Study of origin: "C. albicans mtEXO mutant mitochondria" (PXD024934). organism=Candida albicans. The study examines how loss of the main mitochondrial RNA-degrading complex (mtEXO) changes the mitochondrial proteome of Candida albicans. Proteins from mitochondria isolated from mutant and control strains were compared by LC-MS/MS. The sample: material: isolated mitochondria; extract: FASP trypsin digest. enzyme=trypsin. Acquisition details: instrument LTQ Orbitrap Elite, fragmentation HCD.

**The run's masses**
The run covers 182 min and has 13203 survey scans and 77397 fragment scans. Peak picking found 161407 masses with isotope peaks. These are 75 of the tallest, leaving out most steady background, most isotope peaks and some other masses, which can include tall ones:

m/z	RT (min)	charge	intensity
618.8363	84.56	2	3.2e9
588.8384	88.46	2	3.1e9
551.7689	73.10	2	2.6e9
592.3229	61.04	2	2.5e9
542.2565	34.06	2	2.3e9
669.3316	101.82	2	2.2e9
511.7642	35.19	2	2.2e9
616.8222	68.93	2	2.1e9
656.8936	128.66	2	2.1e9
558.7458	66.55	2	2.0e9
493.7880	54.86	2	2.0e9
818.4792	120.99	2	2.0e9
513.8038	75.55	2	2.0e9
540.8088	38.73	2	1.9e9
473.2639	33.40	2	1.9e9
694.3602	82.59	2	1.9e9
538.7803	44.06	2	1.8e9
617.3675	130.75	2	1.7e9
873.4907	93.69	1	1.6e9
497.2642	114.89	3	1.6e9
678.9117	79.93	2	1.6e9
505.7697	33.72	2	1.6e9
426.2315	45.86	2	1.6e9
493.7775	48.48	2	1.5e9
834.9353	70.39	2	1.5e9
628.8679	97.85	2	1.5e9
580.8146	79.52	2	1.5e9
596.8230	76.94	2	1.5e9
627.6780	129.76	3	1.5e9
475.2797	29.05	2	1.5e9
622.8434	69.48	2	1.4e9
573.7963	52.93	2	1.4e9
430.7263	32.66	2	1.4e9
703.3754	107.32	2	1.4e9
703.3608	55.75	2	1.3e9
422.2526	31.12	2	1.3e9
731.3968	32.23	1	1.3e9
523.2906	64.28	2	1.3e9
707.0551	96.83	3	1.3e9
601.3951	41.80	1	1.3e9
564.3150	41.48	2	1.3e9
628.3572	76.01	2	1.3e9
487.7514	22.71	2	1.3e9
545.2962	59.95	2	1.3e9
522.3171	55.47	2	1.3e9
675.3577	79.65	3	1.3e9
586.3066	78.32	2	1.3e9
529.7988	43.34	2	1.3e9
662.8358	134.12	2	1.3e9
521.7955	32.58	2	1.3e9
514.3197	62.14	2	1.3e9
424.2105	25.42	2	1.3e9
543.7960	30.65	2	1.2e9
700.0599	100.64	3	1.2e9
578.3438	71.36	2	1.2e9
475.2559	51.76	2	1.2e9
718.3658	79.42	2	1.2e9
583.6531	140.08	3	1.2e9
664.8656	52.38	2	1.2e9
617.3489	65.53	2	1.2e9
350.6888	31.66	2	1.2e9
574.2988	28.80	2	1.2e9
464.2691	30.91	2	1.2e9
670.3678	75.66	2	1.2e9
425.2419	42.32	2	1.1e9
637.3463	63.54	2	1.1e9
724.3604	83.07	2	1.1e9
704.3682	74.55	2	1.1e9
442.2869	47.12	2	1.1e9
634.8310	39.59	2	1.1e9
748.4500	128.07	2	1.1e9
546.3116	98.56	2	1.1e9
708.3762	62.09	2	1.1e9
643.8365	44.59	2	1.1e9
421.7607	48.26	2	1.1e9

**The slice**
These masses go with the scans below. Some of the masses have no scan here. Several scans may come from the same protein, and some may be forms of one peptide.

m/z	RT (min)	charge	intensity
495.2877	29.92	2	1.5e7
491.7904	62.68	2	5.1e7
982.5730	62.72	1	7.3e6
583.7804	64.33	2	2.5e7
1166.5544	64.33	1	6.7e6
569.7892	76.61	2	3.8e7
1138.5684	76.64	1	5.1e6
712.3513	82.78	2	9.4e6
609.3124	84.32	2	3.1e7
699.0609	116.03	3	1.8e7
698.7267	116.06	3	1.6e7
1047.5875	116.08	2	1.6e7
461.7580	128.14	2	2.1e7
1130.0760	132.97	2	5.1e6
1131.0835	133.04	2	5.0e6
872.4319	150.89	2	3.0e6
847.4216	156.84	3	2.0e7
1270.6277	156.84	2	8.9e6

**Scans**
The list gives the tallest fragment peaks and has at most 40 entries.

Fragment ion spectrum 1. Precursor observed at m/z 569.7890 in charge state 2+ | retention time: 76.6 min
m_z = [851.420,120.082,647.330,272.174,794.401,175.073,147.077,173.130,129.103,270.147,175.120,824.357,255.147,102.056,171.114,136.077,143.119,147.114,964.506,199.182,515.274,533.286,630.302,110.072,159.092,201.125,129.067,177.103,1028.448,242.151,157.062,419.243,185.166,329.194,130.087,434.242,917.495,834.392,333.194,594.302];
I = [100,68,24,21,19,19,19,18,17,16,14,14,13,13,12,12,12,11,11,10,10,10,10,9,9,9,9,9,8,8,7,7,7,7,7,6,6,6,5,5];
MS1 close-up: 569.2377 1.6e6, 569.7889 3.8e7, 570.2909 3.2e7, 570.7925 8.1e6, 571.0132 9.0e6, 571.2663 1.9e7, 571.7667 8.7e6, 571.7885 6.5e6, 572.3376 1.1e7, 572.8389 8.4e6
Best match: SSIGFNNFPR (0.99)
Source protein: MHD domain-containing protein (CAALFM_C400420CA, A0A1D8PL12)
Annotated peaks: 851.420 = y7+ | 120.082 = imm(F) | 647.330 = y5+ | 272.174 = y2+ | 794.401 = y6+ | 175.073 = b2+ | 147.077 = a2+ | 173.130 = int SI-CO | 270.147 = b3-H2O+ | 175.120 = y1+ | 255.147 = y2-NH3+ | 171.114 = int IG | 143.119 = int IG-CO | 964.506 = y8+ | 515.274 = y4-H2O+ | 533.286 = y4+ | 630.302 = y5-NH3+ | 201.125 = int SI | 157.062 = b2-H2O+ | 419.243 = y3+ | 834.392 = y7-NH3+

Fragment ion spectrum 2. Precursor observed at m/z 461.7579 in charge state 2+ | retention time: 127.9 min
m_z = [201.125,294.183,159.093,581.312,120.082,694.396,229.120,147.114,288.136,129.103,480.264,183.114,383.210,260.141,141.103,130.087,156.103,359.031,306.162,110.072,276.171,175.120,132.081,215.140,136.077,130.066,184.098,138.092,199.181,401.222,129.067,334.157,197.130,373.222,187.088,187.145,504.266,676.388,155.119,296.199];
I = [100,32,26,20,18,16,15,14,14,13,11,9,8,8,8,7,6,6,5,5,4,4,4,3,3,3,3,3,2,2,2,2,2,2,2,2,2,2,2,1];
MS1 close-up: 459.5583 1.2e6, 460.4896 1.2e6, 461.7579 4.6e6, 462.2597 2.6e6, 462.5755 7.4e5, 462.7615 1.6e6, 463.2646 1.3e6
Best match: DLITWFK (0.99)
Source protein: MHD domain-containing protein (CAALFM_C400420CA, A0A1D8PL12)
Annotated peaks: 201.125 = a2+ | 294.183 = y2+ | 159.093 = imm(W) | 581.312 = y4+ | 120.082 = imm(F) | 694.396 = y5+ | 229.120 = b2+ | 147.114 = y1+ | 288.136 = int TW | 129.103 = y1-H2O+ | 480.264 = y3+ | 383.210 = int ITW-H2O | 260.141 = int TW-CO | 130.087 = y1-NH3+ | 306.162 = int WF-CO | 276.171 = y2-H2O+ | 215.140 = int IT | 401.222 = int ITW | 334.157 = int WF | 197.130 = int IT-H2O | 187.145 = int IT-CO | 676.388 = y5-H2O+

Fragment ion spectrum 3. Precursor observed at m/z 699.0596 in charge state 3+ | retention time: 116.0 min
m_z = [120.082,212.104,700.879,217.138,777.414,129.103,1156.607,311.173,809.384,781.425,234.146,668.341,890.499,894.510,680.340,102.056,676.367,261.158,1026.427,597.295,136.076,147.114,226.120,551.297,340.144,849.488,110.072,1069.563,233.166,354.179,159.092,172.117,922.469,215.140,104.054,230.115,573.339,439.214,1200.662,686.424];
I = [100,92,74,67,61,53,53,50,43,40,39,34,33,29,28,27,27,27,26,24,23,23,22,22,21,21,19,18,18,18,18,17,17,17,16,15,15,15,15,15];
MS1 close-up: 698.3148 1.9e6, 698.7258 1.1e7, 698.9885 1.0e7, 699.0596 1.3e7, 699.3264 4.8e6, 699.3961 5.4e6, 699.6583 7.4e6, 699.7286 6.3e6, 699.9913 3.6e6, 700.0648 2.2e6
Best match: TPQQAAAIIPNVITGSTGLNK with an M+1 precursor (0.90)
Source protein: MHD domain-containing protein (CAALFM_C400420CA, A0A1D8PL12)
Annotated peaks: 777.414 = y8+ | 129.103 = y1-H2O+ | 311.173 = int PNV | 781.425 = b8+ | 668.341 = b7+ | 890.499 = y9+ | 894.510 = b9+ | 676.367 = y7+ | 261.158 = y2+ | 147.114 = y1+ | 354.179 = int PQQ | 1200.662 = y12+

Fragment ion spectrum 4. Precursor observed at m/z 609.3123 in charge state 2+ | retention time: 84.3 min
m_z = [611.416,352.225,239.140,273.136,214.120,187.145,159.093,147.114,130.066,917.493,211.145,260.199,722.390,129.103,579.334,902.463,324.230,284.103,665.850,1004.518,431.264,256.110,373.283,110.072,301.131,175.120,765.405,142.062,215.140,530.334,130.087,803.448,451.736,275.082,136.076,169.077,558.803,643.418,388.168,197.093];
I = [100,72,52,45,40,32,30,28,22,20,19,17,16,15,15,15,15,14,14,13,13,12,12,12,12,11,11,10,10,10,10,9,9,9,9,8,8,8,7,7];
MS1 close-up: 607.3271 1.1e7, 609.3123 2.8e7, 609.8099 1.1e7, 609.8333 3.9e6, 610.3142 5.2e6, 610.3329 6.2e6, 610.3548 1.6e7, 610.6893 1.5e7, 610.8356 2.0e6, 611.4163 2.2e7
Best match: NWNC[Carbamidomethyl]LVNAVK (0.99)
Source protein: MHD domain-containing protein (CAALFM_C400420CA, A0A1D8PL12)
Annotated peaks: 273.136 = a2+ | 159.093 = imm(W) | 147.114 = y1+ | 917.493 = y8+ | 129.103 = y1-H2O+ | 284.103 = b2-NH3+ | 431.264 = y4+ | 301.131 = b2+ | 530.334 = y5+ | 130.087 = y1-NH3+ | 803.448 = y7+ | 643.418 = y6+ | 388.168 = int NC[Carbamidomethyl]L

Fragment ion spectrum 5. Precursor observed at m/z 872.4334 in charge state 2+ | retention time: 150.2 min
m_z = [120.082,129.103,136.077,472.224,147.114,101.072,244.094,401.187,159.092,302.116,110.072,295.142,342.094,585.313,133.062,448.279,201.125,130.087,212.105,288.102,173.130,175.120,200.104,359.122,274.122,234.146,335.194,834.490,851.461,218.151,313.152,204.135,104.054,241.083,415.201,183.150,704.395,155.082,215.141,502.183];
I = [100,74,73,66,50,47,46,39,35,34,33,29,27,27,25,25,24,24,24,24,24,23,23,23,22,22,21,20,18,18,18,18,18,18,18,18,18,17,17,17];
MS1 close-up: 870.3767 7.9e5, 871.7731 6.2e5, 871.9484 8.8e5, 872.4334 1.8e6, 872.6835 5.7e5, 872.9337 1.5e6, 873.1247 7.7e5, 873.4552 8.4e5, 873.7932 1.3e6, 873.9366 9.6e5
Best match: [Acetyl]-TDQDFNFATTILTSK (0.90)
Source protein: MHD domain-containing protein (CAALFM_C400420CA, A0A1D8PL12)
Annotated peaks: 120.082 = imm(F) | 129.103 = y1-H2O+ | 147.114 = y1+ | 101.072 = imm(Q) | 448.279 = y4+ | 130.087 = y1-NH3+ | 359.122 = int DQD | 234.146 = y2+ | 335.194 = y3+ | 834.490 = y8+ | 241.083 = b2-H2O+ | 502.183 = b4+

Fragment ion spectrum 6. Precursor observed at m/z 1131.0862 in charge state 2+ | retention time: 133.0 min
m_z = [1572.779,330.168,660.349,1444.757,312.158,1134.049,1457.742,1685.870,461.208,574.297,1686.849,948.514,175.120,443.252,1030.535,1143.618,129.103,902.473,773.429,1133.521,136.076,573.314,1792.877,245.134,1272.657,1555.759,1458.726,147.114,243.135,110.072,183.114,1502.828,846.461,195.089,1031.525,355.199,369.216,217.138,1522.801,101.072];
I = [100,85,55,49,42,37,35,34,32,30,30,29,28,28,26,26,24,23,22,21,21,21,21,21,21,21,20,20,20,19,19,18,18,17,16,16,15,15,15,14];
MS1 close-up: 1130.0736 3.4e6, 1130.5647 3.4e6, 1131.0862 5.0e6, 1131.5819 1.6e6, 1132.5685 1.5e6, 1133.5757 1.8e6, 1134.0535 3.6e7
Best match: ISELMIN[Deamidated]GQELQEISGNLNR with an M+2 precursor (0.80); alternatively ISELMINGQ[Deamidated]ELQEISGNLNR with an M+2 precursor (0.10)
Source protein: MHD domain-containing protein (CAALFM_C400420CA, A0A1D8PL12)
Annotated peaks (top candidate): 1572.779 = y14+ | 330.168 = b3+ | 660.349 = y6+ | 312.158 = b3-H2O+ | 1457.742 = y13+ | 1685.870 = y15+ | 461.208 = int SELM | 574.297 = b5+ | 1686.849 = b15+ | 175.120 = y1+ | 443.252 = b4+ | 1030.535 = y9+ | 1143.618 = y10+ | 902.473 = y8+ | 773.429 = y7+ | 573.314 = y5+ | 245.134 = int LM | 1272.657 = y11+ | 1555.759 = y14-NH3+ | 243.135 = int EL | 183.114 = b2-H2O+ | 217.138 = int LM-CO | 101.072 = imm(Q)

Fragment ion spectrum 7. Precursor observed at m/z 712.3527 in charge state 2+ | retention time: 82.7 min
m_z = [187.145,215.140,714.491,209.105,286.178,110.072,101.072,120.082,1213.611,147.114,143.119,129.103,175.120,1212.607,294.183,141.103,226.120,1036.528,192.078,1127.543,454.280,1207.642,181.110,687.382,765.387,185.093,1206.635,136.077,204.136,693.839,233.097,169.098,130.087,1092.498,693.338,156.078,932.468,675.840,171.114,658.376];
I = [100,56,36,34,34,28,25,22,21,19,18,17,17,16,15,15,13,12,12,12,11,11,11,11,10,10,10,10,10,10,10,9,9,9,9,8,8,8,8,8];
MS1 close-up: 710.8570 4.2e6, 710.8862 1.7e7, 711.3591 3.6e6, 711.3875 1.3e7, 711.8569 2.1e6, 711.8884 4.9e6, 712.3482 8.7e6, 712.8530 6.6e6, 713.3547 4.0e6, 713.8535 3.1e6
Best match: APQSFQNLEDFK (0.90)
Source protein: MHD domain-containing protein (CAALFM_C400420CA, A0A1D8PL12)
Annotated peaks: 101.072 = imm(Q) | 120.082 = imm(F) | 147.114 = y1+ | 129.103 = y1-H2O+ | 294.183 = y2+ | 141.103 = a2+ | 1127.543 = y9+ | 765.387 = y6+ | 169.098 = b2+ | 130.087 = y1-NH3+
Probably mixed in: TIAVNTYGFHIGK, 2+, precursor 710.89. Ions: 204.136 = y2+ | 215.140 = b2+ | 286.178 = b3+ | 454.280 = y4+ | 1036.528 = y9+ | 1206.635 = y11+

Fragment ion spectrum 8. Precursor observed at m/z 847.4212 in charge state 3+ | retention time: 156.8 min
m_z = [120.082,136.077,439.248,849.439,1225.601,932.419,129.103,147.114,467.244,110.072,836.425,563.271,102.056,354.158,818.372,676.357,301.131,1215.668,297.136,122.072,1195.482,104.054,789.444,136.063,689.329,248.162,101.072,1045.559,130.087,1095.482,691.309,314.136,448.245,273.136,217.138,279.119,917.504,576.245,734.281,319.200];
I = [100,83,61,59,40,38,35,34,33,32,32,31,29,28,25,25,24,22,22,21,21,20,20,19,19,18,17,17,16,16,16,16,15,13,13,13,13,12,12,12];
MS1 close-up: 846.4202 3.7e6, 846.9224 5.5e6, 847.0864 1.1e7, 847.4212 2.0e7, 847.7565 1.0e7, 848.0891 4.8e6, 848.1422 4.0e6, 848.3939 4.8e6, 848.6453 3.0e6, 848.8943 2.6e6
Best match: HYSSTLENYTQGLQQLIDEATK with an M+1 precursor (0.99)
Source protein: MHD domain-containing protein (CAALFM_C400420CA, A0A1D8PL12)
Annotated peaks: 136.077 = imm(Y) | 932.419 = b8+ | 129.103 = y1-H2O+ | 147.114 = y1+ | 110.072 = imm(H) | 563.271 = y5+ | 102.056 = imm(E) | 818.372 = b7+ | 676.357 = y6+ | 301.131 = b2+ | 1215.668 = y11+ | 789.444 = y7+ | 689.329 = b6+ | 248.162 = y2+ | 101.072 = imm(Q) | 1045.559 = y9+ | 130.087 = y1-NH3+ | 1095.482 = b9+ | 691.309 = b12++ | 448.245 = y4+ | 273.136 = a2+ | 917.504 = y8+ | 576.245 = b5+ | 319.200 = y3+

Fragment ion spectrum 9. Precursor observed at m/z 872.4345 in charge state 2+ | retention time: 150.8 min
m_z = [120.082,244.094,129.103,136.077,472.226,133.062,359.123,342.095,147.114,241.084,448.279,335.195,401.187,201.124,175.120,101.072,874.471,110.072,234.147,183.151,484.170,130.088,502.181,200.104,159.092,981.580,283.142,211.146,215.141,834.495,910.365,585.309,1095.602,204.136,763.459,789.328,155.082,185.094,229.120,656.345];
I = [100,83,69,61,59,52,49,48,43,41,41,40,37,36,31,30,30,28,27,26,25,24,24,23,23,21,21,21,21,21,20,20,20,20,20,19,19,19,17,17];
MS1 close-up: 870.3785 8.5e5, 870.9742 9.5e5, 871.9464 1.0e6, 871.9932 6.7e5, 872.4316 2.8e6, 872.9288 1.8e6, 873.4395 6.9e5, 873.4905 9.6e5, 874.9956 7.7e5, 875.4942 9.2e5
Same precursor as scan 5. Shared peaks include scan 5's b4+, y1+, y2+, y3+, y4+ and y8+.
Best match: [Acetyl]-TDQDFNFATTILTSK (0.99)
Source protein: MHD domain-containing protein (CAALFM_C400420CA, A0A1D8PL12)
Annotated peaks: 120.082 = imm(F) | 129.103 = y1-H2O+ | 359.123 = int DQD | 147.114 = y1+ | 241.084 = b2-H2O+ | 448.279 = y4+ | 335.195 = y3+ | 101.072 = imm(Q) | 234.147 = y2+ | 484.170 = b4-H2O+ | 130.088 = y1-NH3+ | 502.181 = b4+ | 834.495 = y8+ | 910.365 = b7+ | 1095.602 = y10+ | 763.459 = y7+

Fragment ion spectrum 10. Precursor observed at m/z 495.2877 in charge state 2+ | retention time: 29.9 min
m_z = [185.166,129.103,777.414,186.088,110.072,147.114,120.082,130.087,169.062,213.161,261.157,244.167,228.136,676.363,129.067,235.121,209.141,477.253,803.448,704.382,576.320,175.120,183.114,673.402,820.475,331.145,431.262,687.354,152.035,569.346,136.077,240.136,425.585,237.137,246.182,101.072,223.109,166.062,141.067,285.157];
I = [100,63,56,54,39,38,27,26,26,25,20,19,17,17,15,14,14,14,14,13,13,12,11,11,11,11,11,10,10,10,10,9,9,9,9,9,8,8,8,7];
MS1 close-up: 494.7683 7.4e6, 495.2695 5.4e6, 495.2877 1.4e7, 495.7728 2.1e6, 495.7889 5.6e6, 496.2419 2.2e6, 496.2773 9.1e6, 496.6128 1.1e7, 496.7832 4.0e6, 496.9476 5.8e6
Best match: VITGSTGLNK (0.99)
Source protein: MHD domain-containing protein (CAALFM_C400420CA, A0A1D8PL12)
Annotated peaks: 185.166 = a2+ | 129.103 = y1-H2O+ | 777.414 = y8+ | 147.114 = y1+ | 130.087 = y1-NH3+ | 213.161 = b2+ | 261.157 = y2+ | 676.363 = y7+ | 431.262 = y4+ | 285.157 = int GLN

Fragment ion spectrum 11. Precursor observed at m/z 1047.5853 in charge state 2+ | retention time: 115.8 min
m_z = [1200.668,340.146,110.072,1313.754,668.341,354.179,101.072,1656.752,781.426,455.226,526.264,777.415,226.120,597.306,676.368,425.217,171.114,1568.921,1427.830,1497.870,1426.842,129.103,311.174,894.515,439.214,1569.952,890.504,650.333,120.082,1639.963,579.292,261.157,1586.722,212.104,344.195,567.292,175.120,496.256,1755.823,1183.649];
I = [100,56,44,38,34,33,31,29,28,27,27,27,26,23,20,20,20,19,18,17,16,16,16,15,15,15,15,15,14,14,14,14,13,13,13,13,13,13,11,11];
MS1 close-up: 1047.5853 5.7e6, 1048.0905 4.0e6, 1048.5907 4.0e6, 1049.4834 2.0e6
Compared with scan 10, this peptide measures about 1104.60 Da heavier. Recurring here: that scan's y2+, y7+ and y8+.
Best match: TPQQAAAIIPNVITGSTGLNK (0.99)
Source protein: MHD domain-containing protein (CAALFM_C400420CA, A0A1D8PL12)
Annotated peaks: 1200.668 = y12+ | 1313.754 = y13+ | 668.341 = b7+ | 354.179 = int PQQ | 101.072 = imm(Q) | 781.426 = b8+ | 455.226 = b4+ | 526.264 = b5+ | 777.415 = y8+ | 226.120 = int PQ | 597.306 = b6+ | 676.368 = y7+ | 425.217 = int PQQA | 171.114 = a2+ | 1568.921 = y16+ | 1497.870 = y15+ | 1426.842 = y14+ | 129.103 = y1-H2O+ | 311.174 = int PNV | 894.515 = b9+ | 890.504 = y9+ | 650.333 = b7-H2O+ | 1639.963 = y17+ | 579.292 = b6-H2O+ | 261.157 = y2+ | 212.104 = int PN | 567.292 = int PQQAAA | 496.256 = int PQQAA | 1183.649 = y12-NH3+

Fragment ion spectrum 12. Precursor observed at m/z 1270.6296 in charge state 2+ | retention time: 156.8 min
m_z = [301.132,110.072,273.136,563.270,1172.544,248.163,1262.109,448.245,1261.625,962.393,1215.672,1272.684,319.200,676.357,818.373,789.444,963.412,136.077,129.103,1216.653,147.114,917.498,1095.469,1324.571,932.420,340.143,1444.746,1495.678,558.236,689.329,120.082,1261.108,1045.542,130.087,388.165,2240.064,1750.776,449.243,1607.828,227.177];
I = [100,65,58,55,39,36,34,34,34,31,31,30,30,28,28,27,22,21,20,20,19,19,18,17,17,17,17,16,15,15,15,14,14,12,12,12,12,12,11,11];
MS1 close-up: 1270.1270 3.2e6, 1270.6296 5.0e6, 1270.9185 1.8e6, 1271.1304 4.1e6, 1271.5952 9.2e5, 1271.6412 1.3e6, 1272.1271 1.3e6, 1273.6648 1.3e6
Best match: HYSSTLENYTQGLQQLIDEATK with an M+1 precursor (0.99)
Source protein: MHD domain-containing protein (CAALFM_C400420CA, A0A1D8PL12)
Annotated peaks: 301.132 = b2+ | 110.072 = imm(H) | 273.136 = a2+ | 563.270 = y5+ | 248.163 = y2+ | 448.245 = y4+ | 1261.625 = precursor-NH3++ | 1215.672 = y11+ | 319.200 = y3+ | 676.357 = y6+ | 818.373 = b7+ | 789.444 = y7+ | 136.077 = imm(Y) | 129.103 = y1-H2O+ | 147.114 = y1+ | 917.498 = y8+ | 1095.469 = b9+ | 1324.571 = b11+ | 932.420 = b8+ | 1444.746 = y13+ | 558.236 = b5-H2O+ | 689.329 = b6+ | 1261.108 = precursor-H2O++ | 1045.542 = y9+ | 130.087 = y1-NH3+ | 388.165 = b3+ | 1607.828 = y14+ | 227.177 = int LI

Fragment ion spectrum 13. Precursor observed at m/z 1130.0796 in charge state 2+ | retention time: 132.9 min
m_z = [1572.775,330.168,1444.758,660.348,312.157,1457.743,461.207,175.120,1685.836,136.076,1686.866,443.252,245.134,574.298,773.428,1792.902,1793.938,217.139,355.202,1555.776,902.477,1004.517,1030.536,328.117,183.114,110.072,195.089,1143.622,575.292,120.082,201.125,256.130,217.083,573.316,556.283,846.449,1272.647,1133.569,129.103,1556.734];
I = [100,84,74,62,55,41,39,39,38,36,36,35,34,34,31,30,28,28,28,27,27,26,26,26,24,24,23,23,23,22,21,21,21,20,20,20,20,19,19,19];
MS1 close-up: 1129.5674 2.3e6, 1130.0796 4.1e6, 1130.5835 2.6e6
Best match: ISELMIN[Deamidated]GQELQEISGNLNR (0.99)
Source protein: MHD domain-containing protein (CAALFM_C400420CA, A0A1D8PL12)
Annotated peaks: 1572.775 = y14+ | 330.168 = b3+ | 660.348 = y6+ | 312.157 = b3-H2O+ | 1457.743 = y13+ | 461.207 = int SELM | 175.120 = y1+ | 443.252 = b4+ | 245.134 = int LM | 574.298 = b5+ | 773.428 = y7+ | 217.139 = int LM-CO | 902.477 = y8+ | 1030.536 = y9+ | 183.114 = b2-H2O+ | 1143.622 = y10+ | 201.125 = b2+ | 217.083 = int SE | 573.316 = y5+ | 556.283 = b5-H2O+

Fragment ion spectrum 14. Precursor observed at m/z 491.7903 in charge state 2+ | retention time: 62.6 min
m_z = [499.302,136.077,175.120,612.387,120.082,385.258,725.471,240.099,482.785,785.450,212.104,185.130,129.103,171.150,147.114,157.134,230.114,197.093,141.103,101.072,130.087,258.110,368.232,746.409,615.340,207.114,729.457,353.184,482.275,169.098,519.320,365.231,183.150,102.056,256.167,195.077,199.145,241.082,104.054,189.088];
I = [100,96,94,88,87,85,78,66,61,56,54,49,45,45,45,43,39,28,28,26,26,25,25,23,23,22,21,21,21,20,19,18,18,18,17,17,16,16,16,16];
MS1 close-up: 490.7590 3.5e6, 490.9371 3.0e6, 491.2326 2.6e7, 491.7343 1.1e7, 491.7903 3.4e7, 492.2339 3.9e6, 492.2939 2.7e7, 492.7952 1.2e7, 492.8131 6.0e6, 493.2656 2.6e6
Best match: QEIINPLR (0.99)
Source protein: MHD domain-containing protein (CAALFM_C400420CA, A0A1D8PL12)
Annotated peaks: 499.302 = y4+ | 175.120 = y1+ | 612.387 = y5+ | 385.258 = y3+ | 725.471 = y6+ | 240.099 = b2-H2O+ | 482.785 = precursor-H2O++ | 212.104 = int NP | 230.114 = a2+ | 101.072 = a1+ | 258.110 = b2+ | 368.232 = y3-NH3+ | 353.184 = b3-H2O+ | 482.275 = y4-NH3+ | 102.056 = imm(E) | 241.082 = b2-NH3+

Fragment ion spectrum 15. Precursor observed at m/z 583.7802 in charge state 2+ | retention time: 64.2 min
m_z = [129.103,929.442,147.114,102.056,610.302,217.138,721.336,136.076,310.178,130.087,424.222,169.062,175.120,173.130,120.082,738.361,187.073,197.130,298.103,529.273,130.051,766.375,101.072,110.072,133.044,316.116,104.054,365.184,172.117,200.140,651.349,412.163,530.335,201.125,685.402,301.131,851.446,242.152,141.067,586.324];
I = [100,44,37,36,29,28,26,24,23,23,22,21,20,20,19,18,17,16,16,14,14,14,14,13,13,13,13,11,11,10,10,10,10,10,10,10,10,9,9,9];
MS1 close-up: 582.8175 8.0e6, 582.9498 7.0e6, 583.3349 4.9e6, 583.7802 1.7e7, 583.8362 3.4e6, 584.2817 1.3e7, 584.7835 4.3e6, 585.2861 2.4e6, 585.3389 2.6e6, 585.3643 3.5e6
Best match: EGEIQWNYK (0.99)
Source protein: MHD domain-containing protein (CAALFM_C400420CA, A0A1D8PL12)
Annotated peaks: 129.103 = y1-H2O+ | 147.114 = y1+ | 102.056 = a1+ | 610.302 = y4+ | 721.336 = y5-NH3+ | 136.076 = imm(Y) | 310.178 = y2+ | 130.087 = y1-NH3+ | 424.222 = y3+ | 169.062 = b2-H2O+ | 738.361 = y5+ | 187.073 = b2+ | 298.103 = b3-H2O+ | 101.072 = imm(Q) | 316.116 = b3+ | 301.131 = int WN | 851.446 = y6+ | 242.152 = int IQ

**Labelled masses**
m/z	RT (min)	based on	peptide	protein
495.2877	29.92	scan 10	VITGSTGLNK	MHD domain-containing protein (A0A1D8PL12)
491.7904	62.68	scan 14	QEIINPLR	MHD domain-containing protein (A0A1D8PL12)
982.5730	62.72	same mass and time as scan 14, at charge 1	QEIINPLR	MHD domain-containing protein (A0A1D8PL12)
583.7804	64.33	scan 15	EGEIQWNYK	MHD domain-containing protein (A0A1D8PL12)
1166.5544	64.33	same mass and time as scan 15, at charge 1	EGEIQWNYK	MHD domain-containing protein (A0A1D8PL12)
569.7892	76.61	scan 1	SSIGFNNFPR	MHD domain-containing protein (A0A1D8PL12)
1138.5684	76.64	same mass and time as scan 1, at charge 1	SSIGFNNFPR	MHD domain-containing protein (A0A1D8PL12)
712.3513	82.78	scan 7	APQSFQNLEDFK	MHD domain-containing protein (A0A1D8PL12)
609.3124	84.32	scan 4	NWNC[Carbamidomethyl]LVNAVK	MHD domain-containing protein (A0A1D8PL12)
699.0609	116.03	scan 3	TPQQAAAIIPNVITGSTGLNK with an M+1 precursor	MHD domain-containing protein (A0A1D8PL12)
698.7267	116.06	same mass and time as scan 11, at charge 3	TPQQAAAIIPNVITGSTGLNK	MHD domain-containing protein (A0A1D8PL12)
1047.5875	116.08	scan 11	TPQQAAAIIPNVITGSTGLNK	MHD domain-containing protein (A0A1D8PL12)
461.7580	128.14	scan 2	DLITWFK	MHD domain-containing protein (A0A1D8PL12)
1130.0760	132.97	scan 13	ISELMIN[Deamidated]GQELQEISGNLNR	MHD domain-containing protein (A0A1D8PL12)
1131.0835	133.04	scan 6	ISELMIN[Deamidated]GQELQEISGNLNR with an M+2 precursor (uncertain)	MHD domain-containing protein (A0A1D8PL12)
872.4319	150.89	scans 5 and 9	[Acetyl]-TDQDFNFATTILTSK	MHD domain-containing protein (A0A1D8PL12)
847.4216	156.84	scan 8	HYSSTLENYTQGLQQLIDEATK with an M+1 precursor	MHD domain-containing protein (A0A1D8PL12)
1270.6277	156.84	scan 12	HYSSTLENYTQGLQQLIDEATK with an M+1 precursor	MHD domain-containing protein (A0A1D8PL12)

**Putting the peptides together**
- Scans 1, 2, 3, 4, 5, 6, 7, 8, 9, 10, 11, 12, 13, 14 and 15: 11 peptides of MHD domain-containing protein (CAALFM_C400420CA, A0A1D8PL12). These scans cover residues 2-66, 71-90, 105-112 and 121-161 of its 811 residues.